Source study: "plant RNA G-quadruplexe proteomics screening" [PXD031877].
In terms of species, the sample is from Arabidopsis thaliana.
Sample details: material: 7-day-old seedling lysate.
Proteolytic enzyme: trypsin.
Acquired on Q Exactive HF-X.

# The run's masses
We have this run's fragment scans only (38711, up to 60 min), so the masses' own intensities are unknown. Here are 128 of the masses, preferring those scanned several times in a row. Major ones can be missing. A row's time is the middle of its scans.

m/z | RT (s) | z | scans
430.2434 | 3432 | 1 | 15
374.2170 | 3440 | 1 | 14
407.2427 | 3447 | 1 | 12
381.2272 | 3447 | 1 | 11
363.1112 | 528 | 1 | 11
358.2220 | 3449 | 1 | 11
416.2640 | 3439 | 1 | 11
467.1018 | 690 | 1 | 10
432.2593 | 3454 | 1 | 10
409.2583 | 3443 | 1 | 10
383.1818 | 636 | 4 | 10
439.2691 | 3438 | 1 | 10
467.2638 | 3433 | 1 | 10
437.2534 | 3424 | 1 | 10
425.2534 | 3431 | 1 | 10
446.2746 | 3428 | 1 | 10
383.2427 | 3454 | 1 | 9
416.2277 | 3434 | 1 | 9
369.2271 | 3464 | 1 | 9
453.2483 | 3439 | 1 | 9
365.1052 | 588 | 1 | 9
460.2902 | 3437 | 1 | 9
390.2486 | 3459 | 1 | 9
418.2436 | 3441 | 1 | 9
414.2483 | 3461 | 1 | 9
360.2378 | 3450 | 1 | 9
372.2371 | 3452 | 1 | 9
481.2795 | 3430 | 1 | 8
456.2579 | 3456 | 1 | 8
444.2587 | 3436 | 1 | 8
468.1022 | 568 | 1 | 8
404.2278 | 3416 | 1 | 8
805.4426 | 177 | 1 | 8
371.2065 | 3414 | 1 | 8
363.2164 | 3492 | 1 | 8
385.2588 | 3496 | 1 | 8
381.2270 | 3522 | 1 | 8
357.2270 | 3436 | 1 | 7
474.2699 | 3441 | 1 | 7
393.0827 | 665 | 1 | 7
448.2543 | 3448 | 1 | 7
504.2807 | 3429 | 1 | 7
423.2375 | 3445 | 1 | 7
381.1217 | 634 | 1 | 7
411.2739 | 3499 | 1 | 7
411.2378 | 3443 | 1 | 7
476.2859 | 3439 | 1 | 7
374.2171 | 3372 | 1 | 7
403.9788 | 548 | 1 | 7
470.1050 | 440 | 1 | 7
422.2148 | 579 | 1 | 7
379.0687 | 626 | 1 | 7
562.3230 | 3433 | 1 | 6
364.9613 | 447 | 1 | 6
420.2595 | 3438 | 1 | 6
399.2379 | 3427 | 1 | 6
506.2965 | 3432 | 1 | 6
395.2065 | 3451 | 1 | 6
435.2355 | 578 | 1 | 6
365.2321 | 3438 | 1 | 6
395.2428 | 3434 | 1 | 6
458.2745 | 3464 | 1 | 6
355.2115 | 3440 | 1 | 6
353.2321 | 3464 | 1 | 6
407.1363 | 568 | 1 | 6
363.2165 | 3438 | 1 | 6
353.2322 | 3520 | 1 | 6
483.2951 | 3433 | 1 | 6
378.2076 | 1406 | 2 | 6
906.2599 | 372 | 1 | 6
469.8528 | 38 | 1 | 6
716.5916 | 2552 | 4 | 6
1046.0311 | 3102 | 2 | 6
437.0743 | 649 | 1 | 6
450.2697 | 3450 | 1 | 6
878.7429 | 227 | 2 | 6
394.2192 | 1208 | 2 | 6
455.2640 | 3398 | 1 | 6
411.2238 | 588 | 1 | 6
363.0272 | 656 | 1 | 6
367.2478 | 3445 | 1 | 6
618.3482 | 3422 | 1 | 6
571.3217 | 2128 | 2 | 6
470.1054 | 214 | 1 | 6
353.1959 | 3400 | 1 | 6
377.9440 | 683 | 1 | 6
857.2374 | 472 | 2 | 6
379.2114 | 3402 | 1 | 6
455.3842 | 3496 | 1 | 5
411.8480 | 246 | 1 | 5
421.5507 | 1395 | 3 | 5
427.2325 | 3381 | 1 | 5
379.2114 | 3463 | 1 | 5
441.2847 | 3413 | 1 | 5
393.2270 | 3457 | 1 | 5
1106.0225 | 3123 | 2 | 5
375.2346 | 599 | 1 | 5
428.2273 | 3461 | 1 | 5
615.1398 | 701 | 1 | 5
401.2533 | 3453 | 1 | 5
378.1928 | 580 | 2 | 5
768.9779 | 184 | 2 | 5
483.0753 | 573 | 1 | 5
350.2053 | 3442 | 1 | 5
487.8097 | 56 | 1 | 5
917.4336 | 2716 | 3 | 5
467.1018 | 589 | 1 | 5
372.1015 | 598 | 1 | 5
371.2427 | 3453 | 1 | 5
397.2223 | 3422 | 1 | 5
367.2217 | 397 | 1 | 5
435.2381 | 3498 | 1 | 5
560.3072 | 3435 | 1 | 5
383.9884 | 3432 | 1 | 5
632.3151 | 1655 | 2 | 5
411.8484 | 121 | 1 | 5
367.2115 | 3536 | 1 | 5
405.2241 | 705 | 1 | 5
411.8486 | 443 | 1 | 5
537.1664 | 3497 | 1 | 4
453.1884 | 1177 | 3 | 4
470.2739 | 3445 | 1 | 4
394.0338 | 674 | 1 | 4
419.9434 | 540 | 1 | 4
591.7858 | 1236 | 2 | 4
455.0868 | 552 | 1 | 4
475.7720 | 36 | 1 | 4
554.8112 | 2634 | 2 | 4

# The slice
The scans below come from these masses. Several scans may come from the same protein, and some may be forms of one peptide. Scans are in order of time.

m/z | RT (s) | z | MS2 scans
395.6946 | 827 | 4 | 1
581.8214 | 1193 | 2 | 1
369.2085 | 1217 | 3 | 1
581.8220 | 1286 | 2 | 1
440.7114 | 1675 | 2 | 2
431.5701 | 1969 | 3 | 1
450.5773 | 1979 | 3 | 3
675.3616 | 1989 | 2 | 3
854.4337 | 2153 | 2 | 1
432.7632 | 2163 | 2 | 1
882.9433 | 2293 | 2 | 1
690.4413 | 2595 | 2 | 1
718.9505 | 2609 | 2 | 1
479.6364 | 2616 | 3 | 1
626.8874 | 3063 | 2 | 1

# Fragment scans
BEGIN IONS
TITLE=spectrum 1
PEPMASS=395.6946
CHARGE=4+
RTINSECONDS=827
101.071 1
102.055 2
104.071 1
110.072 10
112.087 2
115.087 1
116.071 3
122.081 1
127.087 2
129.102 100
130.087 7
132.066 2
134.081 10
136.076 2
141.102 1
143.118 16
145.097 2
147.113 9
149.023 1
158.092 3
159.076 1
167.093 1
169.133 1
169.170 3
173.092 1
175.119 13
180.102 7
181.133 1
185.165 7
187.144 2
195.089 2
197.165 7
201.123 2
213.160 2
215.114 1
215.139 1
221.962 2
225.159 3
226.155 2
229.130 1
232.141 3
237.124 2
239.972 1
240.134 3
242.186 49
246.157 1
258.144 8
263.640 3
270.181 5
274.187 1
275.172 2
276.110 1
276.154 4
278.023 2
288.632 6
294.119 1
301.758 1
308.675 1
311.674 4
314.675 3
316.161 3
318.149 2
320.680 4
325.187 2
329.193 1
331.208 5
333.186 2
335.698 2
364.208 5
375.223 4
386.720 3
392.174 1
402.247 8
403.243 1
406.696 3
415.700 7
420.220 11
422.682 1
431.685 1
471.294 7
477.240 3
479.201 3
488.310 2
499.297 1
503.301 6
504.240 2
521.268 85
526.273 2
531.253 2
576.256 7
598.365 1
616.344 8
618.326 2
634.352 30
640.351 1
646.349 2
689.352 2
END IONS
Suggested sequence: unidentified

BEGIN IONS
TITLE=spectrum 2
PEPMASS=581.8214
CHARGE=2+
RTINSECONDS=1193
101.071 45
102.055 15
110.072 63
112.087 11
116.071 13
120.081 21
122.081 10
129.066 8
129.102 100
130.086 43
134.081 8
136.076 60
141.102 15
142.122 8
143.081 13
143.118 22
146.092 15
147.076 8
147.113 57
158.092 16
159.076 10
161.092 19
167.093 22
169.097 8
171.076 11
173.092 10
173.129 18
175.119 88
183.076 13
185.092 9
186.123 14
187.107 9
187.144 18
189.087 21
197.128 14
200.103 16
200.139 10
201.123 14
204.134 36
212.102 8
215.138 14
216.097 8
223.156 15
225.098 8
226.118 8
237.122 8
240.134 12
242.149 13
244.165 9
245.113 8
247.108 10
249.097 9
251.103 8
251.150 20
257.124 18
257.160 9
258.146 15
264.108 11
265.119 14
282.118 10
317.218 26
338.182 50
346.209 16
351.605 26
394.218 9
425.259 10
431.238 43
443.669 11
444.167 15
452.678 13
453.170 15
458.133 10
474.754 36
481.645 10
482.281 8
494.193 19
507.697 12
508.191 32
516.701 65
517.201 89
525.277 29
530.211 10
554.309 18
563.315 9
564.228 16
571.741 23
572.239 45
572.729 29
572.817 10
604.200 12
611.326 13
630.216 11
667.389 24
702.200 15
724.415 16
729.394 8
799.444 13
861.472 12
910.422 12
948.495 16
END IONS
Suggested sequence: LTSH[+57.0215]LELHR [40%] / LTSHLELH[+57.0215]R [30%] / LTSHLE[+57.0215]LHR [5%]
The peaks do not settle the modification site.
Protein: Small ribosomal subunit protein uS15c (rps15, P56805), if the peptide is right
Assignments for the leading candidate:
Imm-E	102.055
Imm-H	110.072
Imm-R-NH3	112.087
y1-NH3	158.092
y1	175.119
a2	187.144
b2-H2O	197.128
b2	215.138
y3	425.259
y6++	431.238
y7++	474.754
y8++	525.277
y4	554.309
precursor-H2O++	572.817
y5	667.389
y6	861.472
y7	948.495

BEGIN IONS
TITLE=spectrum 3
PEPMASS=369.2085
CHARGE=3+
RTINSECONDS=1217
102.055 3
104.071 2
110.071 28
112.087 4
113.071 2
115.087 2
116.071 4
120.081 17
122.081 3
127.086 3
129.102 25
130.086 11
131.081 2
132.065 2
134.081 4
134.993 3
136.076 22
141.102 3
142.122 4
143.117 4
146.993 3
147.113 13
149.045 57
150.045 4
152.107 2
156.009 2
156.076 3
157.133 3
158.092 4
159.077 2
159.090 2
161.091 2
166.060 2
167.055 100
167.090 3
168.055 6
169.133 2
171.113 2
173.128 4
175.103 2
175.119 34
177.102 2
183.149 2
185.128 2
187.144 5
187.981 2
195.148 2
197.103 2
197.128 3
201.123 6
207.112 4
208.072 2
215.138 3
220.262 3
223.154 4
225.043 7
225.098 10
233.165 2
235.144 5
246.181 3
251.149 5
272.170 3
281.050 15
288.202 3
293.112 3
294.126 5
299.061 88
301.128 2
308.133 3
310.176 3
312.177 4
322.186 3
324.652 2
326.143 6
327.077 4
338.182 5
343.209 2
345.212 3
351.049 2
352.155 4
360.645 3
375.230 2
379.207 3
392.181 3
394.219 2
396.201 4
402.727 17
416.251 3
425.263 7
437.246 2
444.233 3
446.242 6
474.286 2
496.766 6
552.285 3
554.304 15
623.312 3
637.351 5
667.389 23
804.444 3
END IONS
Suggested sequence: LTSHLELHR [99%]
Protein: Small ribosomal subunit protein uS15c (rps15, P56805)
Assignments:
Imm-E	102.055
Imm-H	110.071
Imm-R-NH3	112.087
y1-NH3	158.092
y1	175.119
a2	187.144
b2-H2O	197.128
b2	215.138
int(TSH-H2O)	308.133
y2	312.177
int(TSH)	326.143
int(SHL)	338.182
y6++	402.727
y3	425.263
y7++	446.242
y8++	496.766
y4	554.304
y5	667.389
y6	804.444

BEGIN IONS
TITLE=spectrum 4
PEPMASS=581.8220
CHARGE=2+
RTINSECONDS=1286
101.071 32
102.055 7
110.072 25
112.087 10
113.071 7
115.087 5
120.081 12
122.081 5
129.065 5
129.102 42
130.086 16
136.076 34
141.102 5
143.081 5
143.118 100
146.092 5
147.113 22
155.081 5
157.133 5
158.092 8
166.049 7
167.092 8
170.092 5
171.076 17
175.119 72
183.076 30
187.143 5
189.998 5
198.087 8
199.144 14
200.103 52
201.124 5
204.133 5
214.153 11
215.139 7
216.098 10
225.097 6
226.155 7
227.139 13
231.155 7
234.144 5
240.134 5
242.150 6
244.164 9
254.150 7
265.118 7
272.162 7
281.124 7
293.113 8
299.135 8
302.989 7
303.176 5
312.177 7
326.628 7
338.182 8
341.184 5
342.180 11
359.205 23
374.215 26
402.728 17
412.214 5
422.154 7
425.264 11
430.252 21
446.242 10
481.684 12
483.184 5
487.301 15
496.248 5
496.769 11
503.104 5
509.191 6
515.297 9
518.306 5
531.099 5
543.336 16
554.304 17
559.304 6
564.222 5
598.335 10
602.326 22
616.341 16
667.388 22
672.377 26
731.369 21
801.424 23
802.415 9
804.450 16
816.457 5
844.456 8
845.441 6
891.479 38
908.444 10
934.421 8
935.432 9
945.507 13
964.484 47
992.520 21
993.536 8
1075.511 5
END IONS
Relative to scan 3, the neutral mass is about 57.03 Da heavier. The peaks in common include that scan's y2, y3, y4, y5, y6, y6++, y7++ and y8++. Shifted by that mass: scan 3's b2 to 272.162.
Suggested sequence: [+57.0215]-LTSHLELHR [85%]
Protein: Small ribosomal subunit protein uS15c (rps15, P56805)
Assignments:
Imm-E	102.055
Imm-H	110.072
Imm-R-NH3	112.087
a1	143.118
y1-NH3	158.092
y1	175.119
a2	244.164
b2-H2O	254.150
b2	272.162
y2	312.177
int(SHL)	338.182
b3-H2O	341.184
y6++	402.728
y3	425.264
y7++	446.242
b4	496.248
y8++	496.769
y4	554.304
y5	667.388
y6	804.450
y7	891.479
y8	992.520

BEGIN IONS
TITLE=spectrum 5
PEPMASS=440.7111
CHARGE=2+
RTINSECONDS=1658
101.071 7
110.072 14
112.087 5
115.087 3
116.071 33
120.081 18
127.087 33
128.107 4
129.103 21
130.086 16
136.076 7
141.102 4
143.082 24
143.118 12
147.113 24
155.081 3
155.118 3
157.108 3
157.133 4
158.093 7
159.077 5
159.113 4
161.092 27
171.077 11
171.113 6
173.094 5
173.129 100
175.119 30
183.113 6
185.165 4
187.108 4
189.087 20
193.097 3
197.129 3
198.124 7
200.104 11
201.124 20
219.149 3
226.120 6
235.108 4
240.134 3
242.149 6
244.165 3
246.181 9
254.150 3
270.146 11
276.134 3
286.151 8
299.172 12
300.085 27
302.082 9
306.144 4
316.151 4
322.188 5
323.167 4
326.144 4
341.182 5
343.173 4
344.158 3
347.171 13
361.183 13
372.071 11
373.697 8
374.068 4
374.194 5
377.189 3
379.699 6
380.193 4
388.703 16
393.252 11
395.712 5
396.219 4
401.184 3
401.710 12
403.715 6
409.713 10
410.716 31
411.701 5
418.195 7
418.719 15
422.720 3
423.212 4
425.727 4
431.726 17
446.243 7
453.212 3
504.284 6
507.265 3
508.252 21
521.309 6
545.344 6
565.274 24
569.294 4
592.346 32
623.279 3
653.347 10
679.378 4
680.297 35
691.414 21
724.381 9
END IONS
Suggested sequence: unidentified

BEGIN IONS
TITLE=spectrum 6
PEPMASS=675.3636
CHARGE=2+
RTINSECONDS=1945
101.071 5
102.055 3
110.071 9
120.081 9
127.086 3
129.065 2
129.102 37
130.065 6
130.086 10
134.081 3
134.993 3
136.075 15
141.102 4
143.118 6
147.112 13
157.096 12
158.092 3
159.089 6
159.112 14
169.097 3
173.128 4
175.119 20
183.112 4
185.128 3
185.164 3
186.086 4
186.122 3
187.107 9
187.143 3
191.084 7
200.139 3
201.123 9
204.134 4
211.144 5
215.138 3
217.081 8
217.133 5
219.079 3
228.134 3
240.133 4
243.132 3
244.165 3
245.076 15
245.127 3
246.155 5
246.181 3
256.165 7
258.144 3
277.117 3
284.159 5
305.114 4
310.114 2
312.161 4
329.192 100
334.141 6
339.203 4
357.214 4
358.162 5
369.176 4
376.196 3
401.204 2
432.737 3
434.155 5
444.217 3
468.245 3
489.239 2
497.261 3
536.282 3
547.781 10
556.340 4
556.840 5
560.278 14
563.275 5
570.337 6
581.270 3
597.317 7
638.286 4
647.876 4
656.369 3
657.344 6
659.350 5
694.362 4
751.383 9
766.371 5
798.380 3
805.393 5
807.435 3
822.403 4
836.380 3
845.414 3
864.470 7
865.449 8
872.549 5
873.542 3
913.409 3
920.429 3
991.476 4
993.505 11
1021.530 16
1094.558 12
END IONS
Suggested sequence: GVVTEIIH[+57.0215]DPGR [65%]
Protein: Large ribosomal subunit protein uL2z (RPL8A, P46286) (or a close relative), if the peptide is right
Assignments:
Imm-E	102.055
Imm-H	110.071
a2	129.102
b2	157.096
y1-NH3	158.092
int(VT-CO)	173.128
y1	175.119
int(VT-H2O)	183.112
int(VT)	201.123
int(EI-CO)	215.138
int(EI)	243.132
b3	256.165
int(H[+57.0215]D)	310.114
y3	329.192
b4-H2O	339.203
b4	357.214
y6++	376.196
y7++	432.737
y4	444.217
b5-H2O	468.245
y8++	497.261
int(IIH[+57.0215]D)	536.282
y9++	547.781
y10++	597.317
y6	751.383
y7	864.470
y8	993.505
b9	1021.530
y9	1094.558

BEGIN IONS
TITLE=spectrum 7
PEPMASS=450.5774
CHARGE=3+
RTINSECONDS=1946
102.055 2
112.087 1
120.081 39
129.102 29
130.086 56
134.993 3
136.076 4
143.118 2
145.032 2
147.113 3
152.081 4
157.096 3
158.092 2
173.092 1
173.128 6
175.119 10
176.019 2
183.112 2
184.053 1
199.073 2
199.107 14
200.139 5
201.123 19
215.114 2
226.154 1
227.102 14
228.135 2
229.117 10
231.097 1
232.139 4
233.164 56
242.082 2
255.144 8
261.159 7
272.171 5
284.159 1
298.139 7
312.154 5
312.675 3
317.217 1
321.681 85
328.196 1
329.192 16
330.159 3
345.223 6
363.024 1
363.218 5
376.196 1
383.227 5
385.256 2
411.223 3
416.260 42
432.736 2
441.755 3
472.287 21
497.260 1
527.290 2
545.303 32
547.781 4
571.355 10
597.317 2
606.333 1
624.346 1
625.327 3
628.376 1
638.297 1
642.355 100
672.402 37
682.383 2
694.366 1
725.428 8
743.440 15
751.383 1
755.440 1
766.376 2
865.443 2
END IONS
Suggested sequence: GVVTEIIH[+57.0215]DPGR [35%] / GVVTEIIHD[+57.0215]PGR [5%]
The peaks do not settle the modification site.
Protein: Large ribosomal subunit protein uL2z (RPL8A, P46286) (or a close relative), if the peptide is right
Assignments for the leading candidate:
Imm-E	102.055
Imm-R-NH3	112.087
a2	129.102
b2	157.096
y1-NH3	158.092
y1	175.119
y2-NH3	215.114
y2	232.139
y3	329.192
y6++	376.196
y7++	432.736
y8++	497.260
y9++	547.781
y10++	597.317
y5	638.297
y6	751.383

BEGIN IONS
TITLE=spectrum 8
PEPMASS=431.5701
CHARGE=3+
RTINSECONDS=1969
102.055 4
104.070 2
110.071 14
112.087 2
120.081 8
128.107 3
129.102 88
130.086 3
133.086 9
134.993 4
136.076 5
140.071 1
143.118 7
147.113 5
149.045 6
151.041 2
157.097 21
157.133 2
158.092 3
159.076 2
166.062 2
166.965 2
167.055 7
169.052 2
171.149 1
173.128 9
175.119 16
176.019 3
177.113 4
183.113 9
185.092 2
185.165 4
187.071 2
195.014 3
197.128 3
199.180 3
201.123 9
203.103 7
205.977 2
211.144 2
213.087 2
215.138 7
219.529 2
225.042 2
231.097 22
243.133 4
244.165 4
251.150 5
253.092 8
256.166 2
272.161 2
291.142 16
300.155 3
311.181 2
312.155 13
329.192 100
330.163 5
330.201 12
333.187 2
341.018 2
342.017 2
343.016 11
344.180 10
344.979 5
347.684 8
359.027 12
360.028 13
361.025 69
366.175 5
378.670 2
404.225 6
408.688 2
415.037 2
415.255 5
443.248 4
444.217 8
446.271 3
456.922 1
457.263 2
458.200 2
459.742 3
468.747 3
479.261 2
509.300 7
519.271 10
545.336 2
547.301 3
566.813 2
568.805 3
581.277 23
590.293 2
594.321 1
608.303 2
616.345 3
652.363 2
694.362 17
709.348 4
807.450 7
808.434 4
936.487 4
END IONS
Suggested sequence: GVVTEIIHDPGR [99%]
Protein: Large ribosomal subunit protein uL2z (RPL8A, P46286) (or a close relative)
Assignments:
Imm-E	102.055
Imm-H	110.071
Imm-R-NH3	112.087
a2	129.102
b2	157.097
y1-NH3	158.092
int(VT-CO)	173.128
y1	175.119
int(VT-H2O)	183.113
int(DP-CO)	185.092
int(VT)	201.123
int(TE-CO)	203.103
int(DP)	213.087
int(EI-CO)	215.138
int(TE)	231.097
int(EI)	243.133
int(IH)	251.150
int(HD)	253.092
b3	256.166
y5++	291.142
y3-H2O	311.181
int(VTE-H2O)	312.155
y3	329.192
int(VTE)	330.163
int(TEI)	344.180
y6++	347.684
int(IHD)	366.175
y7++	404.225
int(VTEI)	443.248
y4	444.217
int(TEII)	457.263
y8-H2O++	459.742
y8++	468.747
int(IIHD)	479.261
y9++	519.271
y10++	568.805
y5	581.277
y6	694.362
y7	807.450
y8	936.487

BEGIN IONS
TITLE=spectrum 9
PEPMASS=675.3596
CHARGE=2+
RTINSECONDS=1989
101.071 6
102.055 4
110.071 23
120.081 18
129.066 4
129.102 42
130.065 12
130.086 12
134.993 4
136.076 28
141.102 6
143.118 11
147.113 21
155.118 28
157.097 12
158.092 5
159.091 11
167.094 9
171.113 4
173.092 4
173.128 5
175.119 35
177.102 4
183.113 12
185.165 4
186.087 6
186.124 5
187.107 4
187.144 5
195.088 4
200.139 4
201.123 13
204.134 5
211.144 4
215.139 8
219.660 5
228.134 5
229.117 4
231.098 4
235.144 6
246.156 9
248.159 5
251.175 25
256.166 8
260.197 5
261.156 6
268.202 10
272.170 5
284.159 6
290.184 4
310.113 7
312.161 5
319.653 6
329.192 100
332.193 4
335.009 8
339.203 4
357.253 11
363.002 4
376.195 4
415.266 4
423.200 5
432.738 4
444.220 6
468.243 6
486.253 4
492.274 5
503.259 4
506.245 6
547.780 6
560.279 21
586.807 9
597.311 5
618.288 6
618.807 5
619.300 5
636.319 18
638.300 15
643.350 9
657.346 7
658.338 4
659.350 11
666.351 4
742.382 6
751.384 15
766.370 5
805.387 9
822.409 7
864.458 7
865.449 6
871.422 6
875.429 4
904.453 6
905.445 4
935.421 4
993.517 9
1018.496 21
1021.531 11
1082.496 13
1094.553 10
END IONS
Relative to scan 8, the neutral mass is about 57.02 Da heavier. Shared peaks include that scan's b2, b3, y1, y3 and y4. Moved by the same mass, divided by the ion's charge: scan 8's y5 to 638.300, y6 to 751.384, y6++ to 376.195, y7 to 864.458, y7++ to 432.738.
Suggested sequence: GVVTEIIH[+57.0215]DPGR [90%]
Protein: Large ribosomal subunit protein uL2z (RPL8A, P46286) (or a close relative)
Assignments:
Imm-E	102.055
Imm-H	110.071
a2	129.102
b2	157.097
y1-NH3	158.092
y1	175.119
b3	256.166
y3-NH3	312.161
y3	329.192
b4-H2O	339.203
y6++	376.195
int(IH[+57.0215]D)	423.200
y7++	432.738
y4	444.220
b5-H2O	468.243
b5	486.253
y9++	547.780
y10++	597.311
y5	638.300
precursor-H2O++	666.351
y6	751.384
y7	864.458
y8	993.517
b9	1021.531
y9	1094.553

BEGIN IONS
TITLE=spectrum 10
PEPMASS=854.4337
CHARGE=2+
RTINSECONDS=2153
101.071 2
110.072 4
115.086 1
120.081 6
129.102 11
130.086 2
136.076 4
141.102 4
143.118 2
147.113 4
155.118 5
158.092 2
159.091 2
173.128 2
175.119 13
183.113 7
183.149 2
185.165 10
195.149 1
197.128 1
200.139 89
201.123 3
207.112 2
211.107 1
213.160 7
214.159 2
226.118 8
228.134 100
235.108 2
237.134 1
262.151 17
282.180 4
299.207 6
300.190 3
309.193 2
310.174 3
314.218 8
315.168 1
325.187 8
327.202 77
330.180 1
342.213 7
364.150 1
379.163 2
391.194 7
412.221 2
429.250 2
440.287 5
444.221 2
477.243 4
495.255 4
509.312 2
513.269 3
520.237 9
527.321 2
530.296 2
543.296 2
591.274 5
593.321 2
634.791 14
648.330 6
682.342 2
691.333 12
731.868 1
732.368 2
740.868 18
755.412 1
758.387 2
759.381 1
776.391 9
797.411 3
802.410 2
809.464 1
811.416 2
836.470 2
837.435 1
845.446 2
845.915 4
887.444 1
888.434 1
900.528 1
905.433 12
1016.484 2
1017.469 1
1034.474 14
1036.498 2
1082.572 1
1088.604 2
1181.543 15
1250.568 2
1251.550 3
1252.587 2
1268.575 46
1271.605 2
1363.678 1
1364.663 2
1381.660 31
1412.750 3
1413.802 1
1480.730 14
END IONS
Suggested sequence: NIVISFEEQKEESR [99%]
Protein: Small ribosomal subunit protein uS15c (rps15, P56805)
Assignments:
Imm-Q	101.071
Imm-F	120.081
y1-NH3	158.092
int(IS-CO)	173.128
y1	175.119
int(IS-H2O)	183.113
int(IV-CO)	185.165
a2	200.139
int(IS)	201.123
int(SF-CO)	207.112
b2-NH3	211.107
int(IV)	213.160
b2	228.134
int(SF)	235.108
y2	262.151
int(VIS-H2O)	282.180
a3	299.207
int(VIS)	300.190
b3-H2O	309.193
b3-NH3	310.174
b3	327.202
int(SFE)	364.150
y3	391.194
b4	440.287
b5-H2O	509.312
y4	520.237
b5	527.321
y9++	591.274
y10++	634.791
y5	648.330
y11++	691.333
y12-H2O++	731.868
y12-H2O++ iso1	732.368
y12++	740.868
y6	776.391
y13++	797.411
precursor-NH3++	845.915
y7	905.433
y8	1034.474
y9	1181.543
y10-H2O	1250.568
y10-NH3	1251.550
y10	1268.575
y11	1381.660
y12	1480.730

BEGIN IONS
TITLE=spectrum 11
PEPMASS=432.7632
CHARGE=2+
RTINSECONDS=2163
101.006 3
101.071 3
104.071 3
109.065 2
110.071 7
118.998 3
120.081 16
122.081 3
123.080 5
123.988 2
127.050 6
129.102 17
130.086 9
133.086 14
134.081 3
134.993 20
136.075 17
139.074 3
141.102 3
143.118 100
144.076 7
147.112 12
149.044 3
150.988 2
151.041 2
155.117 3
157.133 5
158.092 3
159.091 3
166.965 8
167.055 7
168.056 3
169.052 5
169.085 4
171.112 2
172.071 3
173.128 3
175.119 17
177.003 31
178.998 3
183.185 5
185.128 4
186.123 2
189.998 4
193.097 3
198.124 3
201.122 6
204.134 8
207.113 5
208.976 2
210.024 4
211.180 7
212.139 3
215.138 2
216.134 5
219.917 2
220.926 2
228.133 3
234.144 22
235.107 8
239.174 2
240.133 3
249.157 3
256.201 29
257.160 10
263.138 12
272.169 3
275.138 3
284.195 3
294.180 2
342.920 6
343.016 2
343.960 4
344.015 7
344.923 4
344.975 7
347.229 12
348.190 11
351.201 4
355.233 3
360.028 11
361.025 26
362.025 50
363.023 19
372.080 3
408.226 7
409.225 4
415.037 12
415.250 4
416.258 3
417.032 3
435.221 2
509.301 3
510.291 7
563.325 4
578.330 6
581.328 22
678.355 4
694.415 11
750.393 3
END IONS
Suggested sequence: [+57.0215]-LLAYLSK [90%]
Protein: Small ribosomal subunit protein uS15c (rps15, P56805)
Assignments:
y1-H2O	129.102
y1-NH3	130.086
Imm-Y	136.075
a1	143.118
y1	147.112
b1	171.112
y2-H2O	216.134
y2	234.144
a2	256.201
b2	284.195
y3	347.229
int(LAY)	348.190
b3	355.233
int(AYLS)	435.221
y4	510.291
y5	581.328
y6	694.415

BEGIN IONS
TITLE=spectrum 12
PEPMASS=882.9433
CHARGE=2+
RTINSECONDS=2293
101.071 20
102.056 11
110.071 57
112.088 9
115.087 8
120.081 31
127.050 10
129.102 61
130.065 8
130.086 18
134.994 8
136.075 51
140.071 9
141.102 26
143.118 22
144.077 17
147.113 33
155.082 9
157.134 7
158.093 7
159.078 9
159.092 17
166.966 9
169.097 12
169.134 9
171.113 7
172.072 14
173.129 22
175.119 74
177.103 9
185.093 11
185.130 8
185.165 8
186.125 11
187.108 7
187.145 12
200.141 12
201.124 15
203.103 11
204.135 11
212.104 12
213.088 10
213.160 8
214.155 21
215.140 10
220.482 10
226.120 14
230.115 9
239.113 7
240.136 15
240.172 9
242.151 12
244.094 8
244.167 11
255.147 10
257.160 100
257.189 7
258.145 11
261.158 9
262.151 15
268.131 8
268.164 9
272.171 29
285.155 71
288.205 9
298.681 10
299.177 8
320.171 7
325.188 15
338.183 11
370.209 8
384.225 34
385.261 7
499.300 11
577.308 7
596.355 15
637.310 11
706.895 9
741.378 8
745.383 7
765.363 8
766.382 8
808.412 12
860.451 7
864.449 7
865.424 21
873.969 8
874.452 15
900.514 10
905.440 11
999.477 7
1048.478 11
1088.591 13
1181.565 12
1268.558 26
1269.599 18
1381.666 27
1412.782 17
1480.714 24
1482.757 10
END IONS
Compared with scan 10, this peptide measures about 57.02 Da heavier. The peaks in common include that scan's y1, y2, y7, y9, y10, y11 and y12. Moved by the same mass: scan 10's b2 to 285.155, b3 to 384.225.
Suggested sequence: [+57.0215]-NIVISFEEQKEESR [85%]
Protein: Small ribosomal subunit protein uS15c (rps15, P56805)
Assignments:
Imm-Q	101.071
Imm-E	102.056
Imm-R-NH3	112.088
Imm-F	120.081
a1	144.077
y1-NH3	158.093
b1	172.072
y1	175.119
a2	257.160
y2	262.151
b2-NH3	268.131
b2	285.155
b3	384.225
b7	860.451
y7	905.440
y9	1181.565
y10	1268.558
y11	1381.666
y12	1480.714

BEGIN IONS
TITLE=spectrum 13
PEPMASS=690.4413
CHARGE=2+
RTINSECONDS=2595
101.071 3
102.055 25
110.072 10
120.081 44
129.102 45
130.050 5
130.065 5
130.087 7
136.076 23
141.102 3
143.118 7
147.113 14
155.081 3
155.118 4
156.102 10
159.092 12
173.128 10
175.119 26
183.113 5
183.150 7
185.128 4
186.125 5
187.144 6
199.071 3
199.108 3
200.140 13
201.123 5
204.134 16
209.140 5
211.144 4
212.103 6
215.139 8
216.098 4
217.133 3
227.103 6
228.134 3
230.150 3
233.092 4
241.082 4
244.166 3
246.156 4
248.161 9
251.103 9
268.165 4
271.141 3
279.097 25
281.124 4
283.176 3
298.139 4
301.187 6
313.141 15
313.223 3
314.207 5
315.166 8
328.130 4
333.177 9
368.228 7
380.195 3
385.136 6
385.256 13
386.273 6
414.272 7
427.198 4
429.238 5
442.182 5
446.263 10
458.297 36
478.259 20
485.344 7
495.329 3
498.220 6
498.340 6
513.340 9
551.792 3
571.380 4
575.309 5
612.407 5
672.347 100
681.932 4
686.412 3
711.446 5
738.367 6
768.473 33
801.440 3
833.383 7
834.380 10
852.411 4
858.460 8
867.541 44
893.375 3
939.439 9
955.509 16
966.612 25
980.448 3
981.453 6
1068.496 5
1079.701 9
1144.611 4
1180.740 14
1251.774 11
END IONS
Suggested sequence: KATLVVGNVLPLR [99%]
Protein: Large ribosomal subunit protein uL2z (RPL8A, P46286) (or a close relative)
Assignments:
y1	175.119
b2-NH3	183.113
b2	200.140
int(VGN)	271.141
b3-H2O	283.176
b3	301.187
int(TLV)	314.207
y3-NH3	368.228
y3	385.256
a4	386.273
b4	414.272
a5	485.344
b5-H2O	495.329
y4	498.340
b5	513.340
b6	612.407
precursor-NH3++	681.932
y6	711.446
y7	768.473
y8	867.541
y9	966.612
y10	1079.701
y11	1180.740
y12	1251.774

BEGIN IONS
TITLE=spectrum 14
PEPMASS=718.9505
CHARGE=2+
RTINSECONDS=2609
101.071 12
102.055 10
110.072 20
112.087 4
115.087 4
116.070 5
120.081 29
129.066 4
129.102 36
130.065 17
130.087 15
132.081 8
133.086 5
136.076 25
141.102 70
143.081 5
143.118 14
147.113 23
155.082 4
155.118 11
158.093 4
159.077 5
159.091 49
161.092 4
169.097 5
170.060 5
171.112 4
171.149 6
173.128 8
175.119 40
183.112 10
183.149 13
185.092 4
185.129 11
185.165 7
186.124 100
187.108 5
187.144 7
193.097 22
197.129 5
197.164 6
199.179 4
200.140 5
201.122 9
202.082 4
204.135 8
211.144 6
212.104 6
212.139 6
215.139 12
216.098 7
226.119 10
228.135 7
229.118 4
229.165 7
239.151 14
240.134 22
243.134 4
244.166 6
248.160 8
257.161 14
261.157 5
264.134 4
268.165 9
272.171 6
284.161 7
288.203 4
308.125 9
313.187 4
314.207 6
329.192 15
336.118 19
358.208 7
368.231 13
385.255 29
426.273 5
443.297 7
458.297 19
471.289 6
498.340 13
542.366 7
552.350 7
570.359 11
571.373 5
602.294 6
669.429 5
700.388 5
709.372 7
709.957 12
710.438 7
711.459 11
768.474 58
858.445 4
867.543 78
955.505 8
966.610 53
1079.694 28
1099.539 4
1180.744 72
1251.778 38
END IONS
Compared with scan 13, this peptide measures about 57.02 Da heavier. Shared peaks include scan 13's y3, y4, y7, y8, y9, y10, y11 and y12. Shifted by that mass: scan 13's b2 to 257.161, b3 to 358.208, b4 to 471.289, b5 to 570.359, b6 to 669.429.
Suggested sequence: [+57.0215]-KATLVVGNVLPLR [75%] / K[+57.0215]ATLVVGNVLPLR [10%]
The peaks do not settle the modification site.
Protein: Large ribosomal subunit protein uL2z (RPL8A, P46286) (or a close relative)
Assignments for the leading candidate:
Imm-R-NH3	112.087
y1-NH3	158.093
y1	175.119
int(LP-CO)	183.149
b1	186.124
int(TL-CO)	187.144
int(TL-H2O)	197.129
int(LP)	211.144
int(TL)	215.139
a2	229.165
b2-H2O	239.151
b2-NH3	240.134
b2	257.161
y2	288.203
int(TLV)	314.207
b3	358.208
y3-NH3	368.231
y3	385.255
a4	443.297
b4	471.289
y4	498.340
a5	542.366
b5-H2O	552.350
b5	570.359
b6	669.429
precursor-NH3++	710.438
y7	768.474
y8	867.543
y9	966.610
y10	1079.694
y11	1180.744
y12	1251.778

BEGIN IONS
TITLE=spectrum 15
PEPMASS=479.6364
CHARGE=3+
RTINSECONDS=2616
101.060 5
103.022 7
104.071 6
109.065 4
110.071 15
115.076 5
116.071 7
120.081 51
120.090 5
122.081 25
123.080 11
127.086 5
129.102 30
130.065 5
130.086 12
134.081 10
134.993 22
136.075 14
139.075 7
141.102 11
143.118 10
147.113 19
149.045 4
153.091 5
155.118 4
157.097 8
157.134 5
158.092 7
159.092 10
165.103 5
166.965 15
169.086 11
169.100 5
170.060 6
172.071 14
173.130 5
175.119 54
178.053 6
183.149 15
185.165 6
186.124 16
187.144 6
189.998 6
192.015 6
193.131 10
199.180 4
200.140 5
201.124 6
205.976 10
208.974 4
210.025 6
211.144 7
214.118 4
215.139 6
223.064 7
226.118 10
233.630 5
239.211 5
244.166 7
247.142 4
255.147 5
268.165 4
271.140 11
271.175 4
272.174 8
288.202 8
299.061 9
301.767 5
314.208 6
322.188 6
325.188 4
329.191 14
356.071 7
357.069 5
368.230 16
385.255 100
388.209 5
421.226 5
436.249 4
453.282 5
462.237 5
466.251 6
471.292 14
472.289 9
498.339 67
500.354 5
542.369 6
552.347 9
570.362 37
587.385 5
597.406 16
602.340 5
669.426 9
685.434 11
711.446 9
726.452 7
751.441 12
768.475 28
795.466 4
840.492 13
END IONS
Suggested sequence: [+57.0215]-KATLVVGNVLPLR [45%] / K[+57.0215]ATLVVGNVLPLR [15%]
The peaks do not settle the modification site.
Protein: Large ribosomal subunit protein uL2z (RPL8A, P46286) (or a close relative), if the peptide is right
Assignments for the leading candidate:
b2-H2O++	120.081
int(VG-CO)	129.102
int(VG)	157.097
y1-NH3	158.092
int(GN)	172.071
y1	175.119
int(LP-CO)	183.149
b1	186.124
int(TL-CO)	187.144
y3++	193.131
int(LP)	211.144
int(NV)	214.118
int(TL)	215.139
int(VGN)	271.140
y2-NH3	271.175
y2	288.202
int(TLV)	314.208
y3-NH3	368.230
y3	385.255
b4-H2O	453.282
b4	471.292
y4	498.339
a5	542.369
b5-H2O	552.347
b5	570.362
y5	597.406
b6	669.426
y6	711.446
b7	726.452
y7-NH3	751.441
y7	768.475
b8	840.492

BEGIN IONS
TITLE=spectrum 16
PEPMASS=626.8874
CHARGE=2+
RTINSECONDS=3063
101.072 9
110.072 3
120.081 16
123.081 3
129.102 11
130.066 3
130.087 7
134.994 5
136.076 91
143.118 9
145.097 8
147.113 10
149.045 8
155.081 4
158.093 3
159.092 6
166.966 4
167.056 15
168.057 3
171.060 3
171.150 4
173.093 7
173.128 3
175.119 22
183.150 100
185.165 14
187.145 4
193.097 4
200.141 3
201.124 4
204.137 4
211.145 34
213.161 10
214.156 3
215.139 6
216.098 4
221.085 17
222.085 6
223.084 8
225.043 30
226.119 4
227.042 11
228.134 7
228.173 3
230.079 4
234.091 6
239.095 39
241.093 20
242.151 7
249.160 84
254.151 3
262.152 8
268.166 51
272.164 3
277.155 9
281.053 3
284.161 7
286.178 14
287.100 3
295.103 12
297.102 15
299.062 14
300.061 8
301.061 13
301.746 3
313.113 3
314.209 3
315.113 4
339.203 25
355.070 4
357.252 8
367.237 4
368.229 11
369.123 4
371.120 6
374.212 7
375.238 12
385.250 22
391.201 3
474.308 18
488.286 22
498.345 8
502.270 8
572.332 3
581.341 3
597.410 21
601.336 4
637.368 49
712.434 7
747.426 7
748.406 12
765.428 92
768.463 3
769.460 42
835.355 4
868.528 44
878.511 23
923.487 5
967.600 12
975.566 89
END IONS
Suggested sequence: ATLVVGN[+0.9840]VLPLR [99%]
Protein: Large ribosomal subunit protein uL2z (RPL8A, P46286) (or a close relative)
Assignments:
a2	145.097
b2-H2O	155.081
y1-NH3	158.093
b2	173.093
y1	175.119
b3-H2O	268.166
b3	286.178
a4	357.252
b4-H2O	367.237
y3-NH3	368.229
b4	385.250
y4	498.345
y5	597.410
y6	712.434
y7	769.460
b9	868.528
y9	967.600

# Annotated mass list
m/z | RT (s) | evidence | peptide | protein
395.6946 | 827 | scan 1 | unknown | -
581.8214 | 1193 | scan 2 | LTSH[+57.0215]LELHR (only a guess) | rps15, if the peptide is right
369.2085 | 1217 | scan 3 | LTSHLELHR | rps15
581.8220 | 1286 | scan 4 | [+57.0215]-LTSHLELHR | rps15
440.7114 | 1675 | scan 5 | unknown | -
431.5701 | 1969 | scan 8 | GVVTEIIHDPGR | RPL8A (or a close relative)
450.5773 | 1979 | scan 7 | GVVTEIIH[+57.0215]DPGR (only a guess) | RPL8A (or a close relative), if the peptide is right
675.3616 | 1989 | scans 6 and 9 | GVVTEIIH[+57.0215]DPGR | RPL8A (or a close relative)
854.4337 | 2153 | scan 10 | NIVISFEEQKEESR | rps15
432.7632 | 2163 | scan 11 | [+57.0215]-LLAYLSK | rps15
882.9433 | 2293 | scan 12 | [+57.0215]-NIVISFEEQKEESR | rps15
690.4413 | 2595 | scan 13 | KATLVVGNVLPLR | RPL8A (or a close relative)
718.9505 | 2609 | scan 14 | [+57.0215]-KATLVVGNVLPLR (site uncertain) | RPL8A (or a close relative)
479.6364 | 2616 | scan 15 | [+57.0215]-KATLVVGNVLPLR (only a guess) | RPL8A (or a close relative), if the peptide is right
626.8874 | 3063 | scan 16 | ATLVVGN[+0.9840]VLPLR | RPL8A (or a close relative)

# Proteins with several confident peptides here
- Scans 3, 4, 10, 11 and 12: 3 peptides of Small ribosomal subunit protein uS15c (rps15, P56805). These scans cover residues 4-17, 34-42 and 61-67 of its 88 residues. Scan 2 may belong here too.
- Scans 8, 9, 13, 14 and 16: 3 peptides of Large ribosomal subunit protein uL2z (RPL8A, P46286). These scans cover residues 43-54 and 93-105 of its 258 residues. Each could also come from a close relative. Scans 6, 7 and 15 may belong here too.